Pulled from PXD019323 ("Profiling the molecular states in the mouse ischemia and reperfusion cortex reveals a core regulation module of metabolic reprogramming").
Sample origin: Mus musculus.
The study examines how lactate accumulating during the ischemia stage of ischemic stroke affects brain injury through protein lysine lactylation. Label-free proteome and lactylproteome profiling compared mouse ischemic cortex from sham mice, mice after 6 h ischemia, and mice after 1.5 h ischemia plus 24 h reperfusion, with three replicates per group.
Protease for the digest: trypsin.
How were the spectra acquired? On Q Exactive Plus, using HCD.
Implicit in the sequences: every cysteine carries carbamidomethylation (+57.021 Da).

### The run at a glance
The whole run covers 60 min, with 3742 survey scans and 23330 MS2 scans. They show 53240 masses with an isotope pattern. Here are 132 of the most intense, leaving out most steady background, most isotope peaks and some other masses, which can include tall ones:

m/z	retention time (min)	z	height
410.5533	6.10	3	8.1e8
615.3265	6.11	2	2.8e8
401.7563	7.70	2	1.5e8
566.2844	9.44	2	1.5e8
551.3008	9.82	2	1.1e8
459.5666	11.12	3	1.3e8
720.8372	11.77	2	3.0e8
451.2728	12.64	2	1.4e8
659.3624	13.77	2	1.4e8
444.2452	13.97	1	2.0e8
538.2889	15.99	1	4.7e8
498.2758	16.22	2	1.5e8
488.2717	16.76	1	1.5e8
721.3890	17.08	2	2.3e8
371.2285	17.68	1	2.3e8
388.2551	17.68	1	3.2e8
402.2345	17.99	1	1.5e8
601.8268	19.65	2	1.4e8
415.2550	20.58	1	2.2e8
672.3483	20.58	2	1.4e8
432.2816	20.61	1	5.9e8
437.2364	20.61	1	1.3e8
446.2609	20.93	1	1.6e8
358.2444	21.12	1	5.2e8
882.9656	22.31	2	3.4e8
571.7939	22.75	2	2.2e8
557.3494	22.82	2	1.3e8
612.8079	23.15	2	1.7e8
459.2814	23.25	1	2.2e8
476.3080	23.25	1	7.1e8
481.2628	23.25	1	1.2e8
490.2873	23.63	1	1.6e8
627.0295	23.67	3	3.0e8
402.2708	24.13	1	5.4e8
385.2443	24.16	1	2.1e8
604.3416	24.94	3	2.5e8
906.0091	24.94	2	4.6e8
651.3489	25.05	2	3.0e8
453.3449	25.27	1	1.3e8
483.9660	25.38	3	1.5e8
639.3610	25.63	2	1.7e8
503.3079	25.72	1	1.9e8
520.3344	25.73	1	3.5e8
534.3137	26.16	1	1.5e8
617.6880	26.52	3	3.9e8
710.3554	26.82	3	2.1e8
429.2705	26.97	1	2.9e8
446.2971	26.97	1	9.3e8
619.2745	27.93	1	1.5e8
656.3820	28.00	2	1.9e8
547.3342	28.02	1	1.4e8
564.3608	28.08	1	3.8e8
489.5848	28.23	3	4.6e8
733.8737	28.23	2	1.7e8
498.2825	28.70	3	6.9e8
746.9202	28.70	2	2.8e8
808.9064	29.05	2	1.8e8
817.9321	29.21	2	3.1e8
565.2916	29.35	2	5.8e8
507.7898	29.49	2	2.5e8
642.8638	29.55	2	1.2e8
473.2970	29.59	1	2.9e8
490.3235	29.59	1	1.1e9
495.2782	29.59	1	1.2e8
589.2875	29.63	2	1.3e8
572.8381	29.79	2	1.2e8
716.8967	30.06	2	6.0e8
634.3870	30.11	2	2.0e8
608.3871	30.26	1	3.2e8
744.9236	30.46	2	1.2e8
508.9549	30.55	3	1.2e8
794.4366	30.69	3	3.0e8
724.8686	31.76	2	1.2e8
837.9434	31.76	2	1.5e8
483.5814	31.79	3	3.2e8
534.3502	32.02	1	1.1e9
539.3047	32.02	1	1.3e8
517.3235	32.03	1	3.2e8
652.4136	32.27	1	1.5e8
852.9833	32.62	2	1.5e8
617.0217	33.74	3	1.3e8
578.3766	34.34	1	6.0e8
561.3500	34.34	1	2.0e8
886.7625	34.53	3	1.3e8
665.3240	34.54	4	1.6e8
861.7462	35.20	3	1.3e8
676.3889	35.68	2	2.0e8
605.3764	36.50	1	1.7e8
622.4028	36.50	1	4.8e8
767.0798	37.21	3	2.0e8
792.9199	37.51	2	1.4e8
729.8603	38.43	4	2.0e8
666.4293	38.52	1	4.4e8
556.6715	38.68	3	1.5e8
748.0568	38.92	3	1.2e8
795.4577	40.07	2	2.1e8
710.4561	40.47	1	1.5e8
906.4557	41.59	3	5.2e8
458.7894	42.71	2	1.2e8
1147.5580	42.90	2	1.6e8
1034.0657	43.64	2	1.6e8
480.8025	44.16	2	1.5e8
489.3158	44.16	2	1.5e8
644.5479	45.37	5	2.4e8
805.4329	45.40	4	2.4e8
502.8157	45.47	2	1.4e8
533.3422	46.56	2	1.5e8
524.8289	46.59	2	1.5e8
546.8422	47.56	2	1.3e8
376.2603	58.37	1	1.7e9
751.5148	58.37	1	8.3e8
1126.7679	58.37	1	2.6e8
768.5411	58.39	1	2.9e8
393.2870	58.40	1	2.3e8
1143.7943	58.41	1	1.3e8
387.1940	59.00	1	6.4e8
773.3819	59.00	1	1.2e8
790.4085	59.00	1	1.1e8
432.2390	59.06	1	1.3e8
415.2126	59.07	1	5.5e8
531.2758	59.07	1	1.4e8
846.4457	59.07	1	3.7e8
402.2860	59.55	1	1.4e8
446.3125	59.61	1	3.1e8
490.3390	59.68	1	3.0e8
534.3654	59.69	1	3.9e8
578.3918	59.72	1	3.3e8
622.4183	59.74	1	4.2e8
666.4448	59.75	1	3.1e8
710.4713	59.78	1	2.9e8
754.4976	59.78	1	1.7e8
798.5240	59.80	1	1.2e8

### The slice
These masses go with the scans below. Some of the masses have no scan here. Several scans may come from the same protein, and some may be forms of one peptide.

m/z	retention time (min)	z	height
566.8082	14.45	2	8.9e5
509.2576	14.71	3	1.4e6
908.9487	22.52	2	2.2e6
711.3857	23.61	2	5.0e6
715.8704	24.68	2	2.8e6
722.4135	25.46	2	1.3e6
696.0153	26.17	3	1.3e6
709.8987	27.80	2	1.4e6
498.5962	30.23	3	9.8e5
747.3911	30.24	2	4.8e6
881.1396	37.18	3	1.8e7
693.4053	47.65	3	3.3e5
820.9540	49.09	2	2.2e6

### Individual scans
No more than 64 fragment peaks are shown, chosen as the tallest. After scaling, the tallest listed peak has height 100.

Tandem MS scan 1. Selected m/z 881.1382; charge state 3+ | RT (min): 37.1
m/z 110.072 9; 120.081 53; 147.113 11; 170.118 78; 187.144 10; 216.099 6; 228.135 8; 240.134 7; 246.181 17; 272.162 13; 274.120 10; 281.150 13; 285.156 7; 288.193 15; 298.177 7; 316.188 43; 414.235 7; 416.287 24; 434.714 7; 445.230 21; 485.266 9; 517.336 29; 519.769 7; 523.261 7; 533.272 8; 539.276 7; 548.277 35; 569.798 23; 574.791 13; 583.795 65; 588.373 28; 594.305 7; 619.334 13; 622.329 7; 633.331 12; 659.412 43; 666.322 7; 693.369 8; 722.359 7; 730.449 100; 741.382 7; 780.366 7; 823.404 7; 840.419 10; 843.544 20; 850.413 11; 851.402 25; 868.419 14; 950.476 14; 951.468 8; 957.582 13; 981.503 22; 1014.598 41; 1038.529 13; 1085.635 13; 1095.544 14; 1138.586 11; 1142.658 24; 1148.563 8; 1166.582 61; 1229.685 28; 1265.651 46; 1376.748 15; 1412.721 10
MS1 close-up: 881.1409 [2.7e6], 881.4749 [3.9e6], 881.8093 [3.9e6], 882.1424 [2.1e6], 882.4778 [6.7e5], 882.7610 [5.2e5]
Fragment ions:
H immonium: 110.072
F immonium: 120.081
y1: 147.113
SGA internal: 216.099
NI internal: 228.135
y2: 246.181
TGL internal: 272.162
GNI internal: 285.156
a2: 288.193
b2-18: 298.177
b2: 316.188
y4: 416.287
b7^2: 434.714
b3: 445.230
y5: 517.336
b9^2: 519.769
b10-18^2: 539.276
b10^2: 548.277
b11-18^2: 574.791
b11^2: 583.795
y6: 588.373
b12^2: 633.331
y7: 659.412
y8: 730.449
b14-18^2: 741.382
a7: 840.419
b7-18: 850.413
b7: 868.419
y10: 957.582
b8: 981.503
y11: 1014.598
b9: 1038.529
y12: 1085.635
b10: 1095.544
a11: 1138.586
y13: 1142.658
b11-18: 1148.563
b11: 1166.582
y14: 1229.685
b12: 1265.651
y15: 1376.748
b13: 1412.721
Assignment: TK[hydroxyisobutyryl]EQASHLGGAVFSGAGNIAAATGLVK
Match probability: 0.90
Protein: Beta-synuclein (Sncb, Q91ZZ3)

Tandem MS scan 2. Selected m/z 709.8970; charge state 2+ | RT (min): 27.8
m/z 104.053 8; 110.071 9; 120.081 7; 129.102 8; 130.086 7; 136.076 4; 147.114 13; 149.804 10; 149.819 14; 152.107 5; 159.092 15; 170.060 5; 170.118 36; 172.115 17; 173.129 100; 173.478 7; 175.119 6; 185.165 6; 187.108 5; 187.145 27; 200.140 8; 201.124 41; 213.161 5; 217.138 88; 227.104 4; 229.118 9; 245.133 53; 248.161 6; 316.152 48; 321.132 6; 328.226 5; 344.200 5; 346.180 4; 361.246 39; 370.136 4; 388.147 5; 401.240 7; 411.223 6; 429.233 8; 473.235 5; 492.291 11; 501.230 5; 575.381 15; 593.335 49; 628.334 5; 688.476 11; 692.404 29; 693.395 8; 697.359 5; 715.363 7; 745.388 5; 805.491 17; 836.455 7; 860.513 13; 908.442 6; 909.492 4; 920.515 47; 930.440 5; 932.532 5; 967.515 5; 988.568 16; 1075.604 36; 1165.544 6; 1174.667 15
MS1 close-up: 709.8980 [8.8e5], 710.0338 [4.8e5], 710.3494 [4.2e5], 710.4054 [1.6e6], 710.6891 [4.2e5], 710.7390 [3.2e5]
Fragment ions:
M immonium: 104.053
y1-18: 129.102
y1-17: 130.086
y1: 147.114
a2: 217.138
b2: 245.133
y2: 248.161
b3: 344.200
y3: 361.246
y4: 575.381
b12-17^2: 628.334
y7: 860.513
y9: 988.568
y10: 1075.604
y11: 1174.667
Assignment: MLVSGAGDIK[hydroxyisobutyryl]LTK
Match probability: 0.90
Protein: T-complex protein 1 subunit zeta (Cct6a, P80317) (or a close relative)

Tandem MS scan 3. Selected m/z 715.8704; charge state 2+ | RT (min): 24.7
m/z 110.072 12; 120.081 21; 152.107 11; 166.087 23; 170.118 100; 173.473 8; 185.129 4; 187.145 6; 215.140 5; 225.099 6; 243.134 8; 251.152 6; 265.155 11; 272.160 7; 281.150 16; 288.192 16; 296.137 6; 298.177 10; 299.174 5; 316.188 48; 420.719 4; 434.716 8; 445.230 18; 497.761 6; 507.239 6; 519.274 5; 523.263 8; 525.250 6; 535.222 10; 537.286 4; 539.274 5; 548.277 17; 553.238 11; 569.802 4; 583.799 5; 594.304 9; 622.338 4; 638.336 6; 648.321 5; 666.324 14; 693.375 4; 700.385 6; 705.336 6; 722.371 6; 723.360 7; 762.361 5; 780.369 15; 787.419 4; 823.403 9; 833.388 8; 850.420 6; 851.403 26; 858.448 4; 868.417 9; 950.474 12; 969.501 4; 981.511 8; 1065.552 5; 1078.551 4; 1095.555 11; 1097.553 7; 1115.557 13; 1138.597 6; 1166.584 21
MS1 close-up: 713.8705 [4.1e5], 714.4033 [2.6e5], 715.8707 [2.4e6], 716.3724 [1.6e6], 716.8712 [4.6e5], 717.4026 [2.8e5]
Relative to scan 1, the neutral mass is about 1210.67 Da lighter. Recurring here: that scan's b3, b7, b7^2, b8, b10, b10^2, b11 and b11^2. Moved by the same mass: that scan's y15 to 166.087 (y1 here).
Fragment ions:
H immonium: 110.072
F immonium: 120.081
y1: 166.087
SH internal: 225.099
HL internal: 251.152
y2: 265.155
a2: 288.192
ASH internal: 296.137
b2-18: 298.177
LGGA internal: 299.174
b2: 316.188
y9-18^2: 420.719
b7^2: 434.716
b3: 445.230
b10-18^2: 539.274
b10^2: 548.277
b11^2: 583.799
y7: 700.385
y8: 787.419
b7-18: 850.420
b7-17: 851.403
y9: 858.448
b7: 868.417
b8: 981.511
b10: 1095.555
y11-18: 1097.553
y11: 1115.557
b11: 1166.584
Assignment: TK[hydroxyisobutyryl]EQASHLGGAVF
Match probability: 0.90
Protein: Beta-synuclein (Sncb, Q91ZZ3)

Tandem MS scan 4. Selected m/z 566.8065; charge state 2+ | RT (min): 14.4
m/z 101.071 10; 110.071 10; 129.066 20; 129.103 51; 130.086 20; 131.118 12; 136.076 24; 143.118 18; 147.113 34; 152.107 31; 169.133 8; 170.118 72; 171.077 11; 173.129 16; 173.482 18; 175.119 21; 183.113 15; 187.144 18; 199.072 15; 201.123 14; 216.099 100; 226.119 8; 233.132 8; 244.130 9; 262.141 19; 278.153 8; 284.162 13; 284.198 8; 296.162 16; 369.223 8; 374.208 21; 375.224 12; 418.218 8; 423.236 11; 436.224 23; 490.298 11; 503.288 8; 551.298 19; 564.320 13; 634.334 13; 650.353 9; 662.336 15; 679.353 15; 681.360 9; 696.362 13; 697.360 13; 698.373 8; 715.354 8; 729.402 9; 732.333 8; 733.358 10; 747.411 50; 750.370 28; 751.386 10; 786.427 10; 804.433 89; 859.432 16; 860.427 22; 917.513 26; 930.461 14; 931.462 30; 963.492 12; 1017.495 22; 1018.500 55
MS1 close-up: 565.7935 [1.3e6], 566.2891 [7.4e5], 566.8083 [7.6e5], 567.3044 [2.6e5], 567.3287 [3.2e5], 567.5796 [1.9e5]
Fragment ions:
y1-18: 129.103
y1-17: 130.086
y1: 147.113
b2-17: 199.072
b2: 216.099
y2: 278.153
y6^2: 374.208
y4-18: 418.218
y4: 436.224
y5: 650.353
y6-18: 729.402
y6: 747.411
y7-18: 786.427
y7: 804.433
y8: 917.513
Assignment: TNLGPK[hydroxyisobutyryl]GTMK
Match probability: 0.90
Protein: T-complex protein 1 subunit zeta (Cct6a, P80317)

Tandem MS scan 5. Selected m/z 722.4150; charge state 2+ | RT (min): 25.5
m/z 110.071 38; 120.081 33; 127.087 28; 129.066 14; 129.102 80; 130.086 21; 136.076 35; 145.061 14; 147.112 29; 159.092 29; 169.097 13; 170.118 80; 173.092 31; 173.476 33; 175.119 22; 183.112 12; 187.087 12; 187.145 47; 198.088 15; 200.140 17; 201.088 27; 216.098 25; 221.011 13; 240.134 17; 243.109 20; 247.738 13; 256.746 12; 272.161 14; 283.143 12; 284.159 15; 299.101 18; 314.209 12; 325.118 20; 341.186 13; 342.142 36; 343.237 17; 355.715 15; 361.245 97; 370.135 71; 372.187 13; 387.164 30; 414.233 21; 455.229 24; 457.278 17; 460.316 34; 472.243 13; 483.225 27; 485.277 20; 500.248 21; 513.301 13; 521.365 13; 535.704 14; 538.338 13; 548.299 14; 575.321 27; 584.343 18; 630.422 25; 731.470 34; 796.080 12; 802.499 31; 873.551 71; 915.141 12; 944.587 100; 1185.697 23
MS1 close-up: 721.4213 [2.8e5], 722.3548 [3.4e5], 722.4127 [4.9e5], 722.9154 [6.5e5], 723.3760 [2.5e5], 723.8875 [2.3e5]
Fragment ions:
y1-18: 129.102
y1-17: 130.086
b2: 145.061
y1: 147.112
b3-18: 198.088
b3: 216.098
AGN internal: 243.109
TGL internal: 272.161
y2-18: 343.237
y2: 361.245
b5-17: 370.135
b5: 387.164
y3: 460.316
b6-17: 483.225
b6: 500.248
y5: 630.422
y6: 731.470
y7: 802.499
y8: 873.551
y9: 944.587
Assignment: SGAGNIAAATGLVK[hydroxyisobutyryl]K
Match probability: 0.90
Protein: Beta-synuclein (Sncb, Q91ZZ3)

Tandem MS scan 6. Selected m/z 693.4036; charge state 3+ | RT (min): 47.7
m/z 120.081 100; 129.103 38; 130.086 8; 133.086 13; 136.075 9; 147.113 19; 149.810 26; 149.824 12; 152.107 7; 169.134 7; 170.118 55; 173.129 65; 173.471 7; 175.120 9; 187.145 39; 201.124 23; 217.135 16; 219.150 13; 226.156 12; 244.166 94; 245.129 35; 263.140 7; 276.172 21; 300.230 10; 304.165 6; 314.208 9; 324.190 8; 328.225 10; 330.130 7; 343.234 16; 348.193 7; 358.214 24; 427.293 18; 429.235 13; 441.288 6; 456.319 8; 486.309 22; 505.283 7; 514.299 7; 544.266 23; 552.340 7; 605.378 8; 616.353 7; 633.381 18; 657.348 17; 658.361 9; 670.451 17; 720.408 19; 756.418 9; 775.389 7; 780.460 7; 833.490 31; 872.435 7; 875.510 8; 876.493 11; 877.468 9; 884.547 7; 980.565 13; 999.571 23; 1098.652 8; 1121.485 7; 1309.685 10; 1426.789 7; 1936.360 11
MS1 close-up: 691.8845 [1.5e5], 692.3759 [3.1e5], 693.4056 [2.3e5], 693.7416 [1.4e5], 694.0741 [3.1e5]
Fragment ions:
F immonium: 120.081
y1-18: 129.103
y1-17: 130.086
y1: 147.113
a2: 173.129
b2: 201.124
PF-28 internal: 217.135
y2-18: 226.156
y2: 244.166
PF internal: 245.129
FK internal: 276.172
K[hydroxyisobutyryl]L-28 internal: 300.230
VK[hydroxyisobutyryl] internal: 314.208
K[hydroxyisobutyryl]L internal: 328.225
VDD internal: 330.130
y3: 343.234
b3: 348.193
PFI internal: 358.214
VK[hydroxyisobutyryl]L internal: 427.293
DVK[hydroxyisobutyryl] internal: 429.235
y4: 456.319
IFKP internal: 486.309
PFIF internal: 505.283
DDVK[hydroxyisobutyryl] internal: 544.266
y5: 670.451
b6: 720.408
b7: 833.490
y7: 884.547
b8: 980.565
y8: 999.571
y9: 1098.652
b11: 1309.685
Assignment: SIFKPFIFVDDVK[hydroxyisobutyryl]LVPK
Match probability: 0.90
Protein: Secernin-1 (Scrn1, Q9CZC8)

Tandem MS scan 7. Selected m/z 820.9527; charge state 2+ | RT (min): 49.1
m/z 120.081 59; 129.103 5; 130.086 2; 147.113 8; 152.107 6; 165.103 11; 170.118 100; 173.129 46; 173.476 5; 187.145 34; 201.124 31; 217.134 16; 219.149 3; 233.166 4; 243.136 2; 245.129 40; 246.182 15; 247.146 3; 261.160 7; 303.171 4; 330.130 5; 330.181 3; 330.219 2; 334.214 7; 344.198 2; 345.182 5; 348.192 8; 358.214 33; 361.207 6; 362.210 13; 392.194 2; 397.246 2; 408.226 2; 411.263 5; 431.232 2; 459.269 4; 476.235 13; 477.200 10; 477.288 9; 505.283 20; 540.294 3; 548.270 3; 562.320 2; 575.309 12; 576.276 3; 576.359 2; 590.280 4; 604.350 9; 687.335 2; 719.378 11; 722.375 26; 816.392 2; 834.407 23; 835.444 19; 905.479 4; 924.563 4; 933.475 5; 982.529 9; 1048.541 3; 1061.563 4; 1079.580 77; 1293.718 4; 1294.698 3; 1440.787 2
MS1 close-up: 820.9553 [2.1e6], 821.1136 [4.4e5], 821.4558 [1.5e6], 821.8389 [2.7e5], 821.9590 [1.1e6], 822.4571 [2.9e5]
Compared with scan 6, the neutral mass is about 437.30 Da lighter. The peaks in common include that scan's b2, b3 and y1.
Fragment ions:
F immonium: 120.081
y1-18: 129.103
y1-17: 130.086
y1: 147.113
a2: 173.129
b2: 201.124
PF-28 internal: 217.134
FV-28 internal: 219.149
IF-28 internal: 233.166
PF internal: 245.129
y2: 246.182
FV internal: 247.146
IF internal: 261.160
VDD internal: 330.130
b3-18: 330.181
FK[hydroxyisobutyryl]-28 internal: 334.214
b3: 348.192
PFI internal: 358.214
y3: 361.207
FK[hydroxyisobutyryl] internal: 362.210
y4: 476.235
FVDD internal: 477.200
PFIF internal: 505.283
y9^2: 540.294
b4: 562.320
y5: 575.309
PFIFV internal: 604.350
PFIFVD internal: 719.378
y6: 722.375
y8: 982.529
y9-18: 1061.563
y9: 1079.580
y10: 1293.718
y11: 1440.787
Assignment: SIFK[hydroxyisobutyryl]PFIFVDDVK
Match probability: 0.90
Protein: Secernin-1 (Scrn1, Q9CZC8)

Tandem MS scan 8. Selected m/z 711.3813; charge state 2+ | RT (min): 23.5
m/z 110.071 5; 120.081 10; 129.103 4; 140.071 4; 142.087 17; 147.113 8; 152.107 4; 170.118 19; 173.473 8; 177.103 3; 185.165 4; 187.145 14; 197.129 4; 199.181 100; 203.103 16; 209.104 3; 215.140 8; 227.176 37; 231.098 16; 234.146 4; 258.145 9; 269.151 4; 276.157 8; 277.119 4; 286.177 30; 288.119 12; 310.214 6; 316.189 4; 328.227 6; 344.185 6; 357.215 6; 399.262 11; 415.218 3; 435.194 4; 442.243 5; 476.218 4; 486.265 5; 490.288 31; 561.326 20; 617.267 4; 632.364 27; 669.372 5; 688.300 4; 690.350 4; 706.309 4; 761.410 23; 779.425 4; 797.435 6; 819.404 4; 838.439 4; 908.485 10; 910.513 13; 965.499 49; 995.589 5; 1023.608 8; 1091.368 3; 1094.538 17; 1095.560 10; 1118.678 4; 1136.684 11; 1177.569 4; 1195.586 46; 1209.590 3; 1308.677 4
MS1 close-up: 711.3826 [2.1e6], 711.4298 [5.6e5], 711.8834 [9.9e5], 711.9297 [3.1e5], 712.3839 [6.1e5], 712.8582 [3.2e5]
Fragment ions:
F immonium: 120.081
y1-18: 129.103
y1: 147.113
IT-28 internal: 187.145
IT-18 internal: 197.129
a2: 199.181
TE-28 internal: 203.103
IT internal: 215.140
b2: 227.176
TE internal: 231.098
y2-18: 258.145
y2: 276.157
FE internal: 277.119
AK[hydroxyisobutyryl] internal: 286.177
TEG internal: 288.119
b3-18: 310.214
K[hydroxyisobutyryl]E-28 internal: 316.189
b3: 328.227
K[hydroxyisobutyryl]E internal: 344.185
AAK[hydroxyisobutyryl] internal: 357.215
AK[hydroxyisobutyryl]E internal: 415.218
y3: 490.288
y4: 561.326
y5: 632.364
y6: 761.410
y7: 908.485
y8: 965.499
y9: 1094.538
y10-18: 1177.569
y10: 1195.586
y11: 1308.677
Assignment: IITEGFEAAK[hydroxyisobutyryl]EK
Match probability: 0.90
Protein: T-complex protein 1 subunit zeta (Cct6a, P80317)

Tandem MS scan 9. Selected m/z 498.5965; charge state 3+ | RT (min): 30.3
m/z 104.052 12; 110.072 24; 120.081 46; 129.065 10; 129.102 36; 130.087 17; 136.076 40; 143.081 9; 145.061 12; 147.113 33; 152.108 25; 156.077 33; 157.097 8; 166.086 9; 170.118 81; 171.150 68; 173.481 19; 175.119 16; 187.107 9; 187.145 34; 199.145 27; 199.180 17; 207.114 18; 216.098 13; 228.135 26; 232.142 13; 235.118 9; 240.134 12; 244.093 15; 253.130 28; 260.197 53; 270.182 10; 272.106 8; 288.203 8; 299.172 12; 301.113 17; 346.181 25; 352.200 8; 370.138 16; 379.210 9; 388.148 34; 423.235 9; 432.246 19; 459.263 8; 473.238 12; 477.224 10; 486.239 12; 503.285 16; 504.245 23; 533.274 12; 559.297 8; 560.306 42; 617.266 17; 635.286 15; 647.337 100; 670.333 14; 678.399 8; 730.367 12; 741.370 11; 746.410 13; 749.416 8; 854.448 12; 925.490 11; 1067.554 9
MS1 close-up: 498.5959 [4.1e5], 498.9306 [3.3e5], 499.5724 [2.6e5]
Fragment ions:
M immonium: 104.052
y1-18: 129.102
y1-17: 130.087
y1: 147.113
SGA internal: 216.098
AGD internal: 244.093
y2: 260.197
b3-18: 272.106
GAGD internal: 301.113
y4: 432.246
K[hydroxyisobutyryl]ML internal: 459.263
MK[hydroxyisobutyryl]M internal: 477.224
b4-18: 486.239
y5: 503.285
b4: 504.245
y6: 560.306
b5: 635.286
y7: 647.337
b6-18: 730.367
y8: 746.410
Assignment: GTMK[hydroxyisobutyryl]MLVSGAGDIK
Match probability: 0.90
Protein: T-complex protein 1 subunit zeta (Cct6a, P80317)

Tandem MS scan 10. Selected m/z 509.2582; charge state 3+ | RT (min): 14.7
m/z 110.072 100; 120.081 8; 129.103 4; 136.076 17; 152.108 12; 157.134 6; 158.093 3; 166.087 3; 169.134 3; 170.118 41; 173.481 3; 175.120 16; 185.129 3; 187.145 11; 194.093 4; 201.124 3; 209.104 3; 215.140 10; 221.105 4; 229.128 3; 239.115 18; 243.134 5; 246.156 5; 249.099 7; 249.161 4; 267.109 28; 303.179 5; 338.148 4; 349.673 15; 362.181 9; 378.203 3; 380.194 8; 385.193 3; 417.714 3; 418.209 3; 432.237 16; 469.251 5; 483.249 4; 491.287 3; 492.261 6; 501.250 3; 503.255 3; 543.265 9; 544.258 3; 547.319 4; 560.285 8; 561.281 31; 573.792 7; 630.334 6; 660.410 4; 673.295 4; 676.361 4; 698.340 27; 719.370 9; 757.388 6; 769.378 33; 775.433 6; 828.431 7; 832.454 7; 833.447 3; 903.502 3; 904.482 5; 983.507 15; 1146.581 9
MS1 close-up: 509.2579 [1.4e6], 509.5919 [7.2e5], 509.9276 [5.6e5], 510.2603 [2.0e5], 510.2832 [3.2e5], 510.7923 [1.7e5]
Fragment ions:
H immonium: 110.072
Y immonium: 136.076
y1-17: 158.093
y1: 175.120
AH internal: 209.104
EL-28 internal: 215.140
y2-17: 229.128
a2: 239.115
EL internal: 243.134
y2: 246.156
b2-18: 249.099
b2: 267.109
AHE internal: 338.148
y5^2: 349.673
b3-18: 362.181
YK[hydroxyisobutyryl] internal: 378.203
b3: 380.194
y6^2: 385.193
y3: 432.237
b7^2: 483.249
LYK[hydroxyisobutyryl] internal: 491.287
y7^2: 492.261
parent-18^3: 503.255
b4: 543.265
y4-17: 544.258
y4: 561.281
y8^2: 573.792
y9^2: 630.334
y5: 698.340
b5: 757.388
y6: 769.378
b6: 828.431
y7: 983.507
y8: 1146.581
Assignment: HELYK[hydroxyisobutyryl]AHEWAR
Match probability: 0.90
Protein: Secernin-1 (Scrn1, Q9CZC8)

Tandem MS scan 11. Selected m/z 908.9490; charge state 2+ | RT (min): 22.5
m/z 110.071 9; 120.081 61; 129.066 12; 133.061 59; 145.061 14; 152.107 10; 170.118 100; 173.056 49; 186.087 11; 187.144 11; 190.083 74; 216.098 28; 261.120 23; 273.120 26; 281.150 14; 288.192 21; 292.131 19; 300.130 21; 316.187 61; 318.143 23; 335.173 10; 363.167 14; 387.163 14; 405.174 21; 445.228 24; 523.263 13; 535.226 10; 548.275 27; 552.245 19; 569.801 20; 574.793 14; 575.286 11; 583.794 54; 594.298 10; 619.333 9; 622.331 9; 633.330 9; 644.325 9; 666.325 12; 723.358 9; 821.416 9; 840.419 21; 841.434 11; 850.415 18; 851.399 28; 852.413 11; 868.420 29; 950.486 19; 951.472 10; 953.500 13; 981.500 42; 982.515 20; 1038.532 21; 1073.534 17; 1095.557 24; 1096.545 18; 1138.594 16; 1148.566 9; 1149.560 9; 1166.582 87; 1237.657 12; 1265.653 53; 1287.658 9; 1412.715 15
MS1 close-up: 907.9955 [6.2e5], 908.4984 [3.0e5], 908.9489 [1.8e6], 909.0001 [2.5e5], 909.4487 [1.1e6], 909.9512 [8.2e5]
Against scan 3, the neutral mass is about 386.16 Da heavier. The peaks in common include that scan's b2, b3, b7, b8, b10, b10^2, b11 and b11^2. Moved by the same mass: scan 3's y1 to 552.245 (y6 here).
Fragment ions:
H immonium: 110.071
F immonium: 120.081
GA internal: 129.066
y1: 133.061
SG internal: 145.061
y2-17: 173.056
GGA internal: 186.087
y2: 190.083
SGA internal: 216.098
y3: 261.120
SGAG internal: 273.120
a2: 288.192
FSG internal: 292.131
y4-18: 300.130
b2: 316.187
y4: 318.143
FSGA internal: 363.167
y5-18: 387.163
y5: 405.174
b3: 445.228
b10^2: 548.275
y6: 552.245
b11-18^2: 574.793
b11-17^2: 575.286
b11^2: 583.794
b12^2: 633.330
b5: 644.325
a7: 840.419
b7-18: 850.415
b7-17: 851.399
b7: 868.420
b8: 981.500
b9: 1038.532
b10: 1095.557
a11: 1138.594
b11-18: 1148.566
b11-17: 1149.560
b11: 1166.582
a12: 1237.657
b12: 1265.653
b13: 1412.715
Assignment: TK[hydroxyisobutyryl]EQASHLGGAVFSGAGN
Match probability: 0.90
Protein: Beta-synuclein (Sncb, Q91ZZ3)

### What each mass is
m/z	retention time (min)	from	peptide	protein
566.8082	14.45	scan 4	TNLGPK[hydroxyisobutyryl]GTMK	Cct6a
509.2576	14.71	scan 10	HELYK[hydroxyisobutyryl]AHEWAR	Scrn1
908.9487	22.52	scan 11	TK[hydroxyisobutyryl]EQASHLGGAVFSGAGN	Sncb
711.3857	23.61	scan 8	IITEGFEAAK[hydroxyisobutyryl]EK	Cct6a
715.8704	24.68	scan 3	TK[hydroxyisobutyryl]EQASHLGGAVF	Sncb
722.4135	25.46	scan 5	SGAGNIAAATGLVK[hydroxyisobutyryl]K	Sncb
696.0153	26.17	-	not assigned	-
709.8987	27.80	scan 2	MLVSGAGDIK[hydroxyisobutyryl]LTK	Cct6a (or a close relative)
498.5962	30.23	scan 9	GTMK[hydroxyisobutyryl]MLVSGAGDIK	Cct6a
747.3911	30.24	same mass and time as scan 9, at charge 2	GTMK[hydroxyisobutyryl]MLVSGAGDIK	Cct6a
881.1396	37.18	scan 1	TK[hydroxyisobutyryl]EQASHLGGAVFSGAGNIAAATGLVK	Sncb
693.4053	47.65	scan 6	SIFKPFIFVDDVK[hydroxyisobutyryl]LVPK	Scrn1
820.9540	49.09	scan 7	SIFK[hydroxyisobutyryl]PFIFVDDVK	Scrn1

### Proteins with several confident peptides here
- Scans 1, 3, 5 and 11: 4 peptides of Beta-synuclein (Sncb, Q91ZZ3). These scans cover residues 58-85 of its 133 residues.
- Scans 2, 4, 8 and 9: 4 peptides of T-complex protein 1 subunit zeta (Cct6a, P80317). These scans cover residues 36-58 and 118-129 of its 531 residues. 1 of the peptides could also come from a close relative.
- Scans 6, 7 and 10: 3 peptides of Secernin-1 (Scrn1, Q9CZC8). These scans cover residues 303-319 and 345-355 of its 414 residues.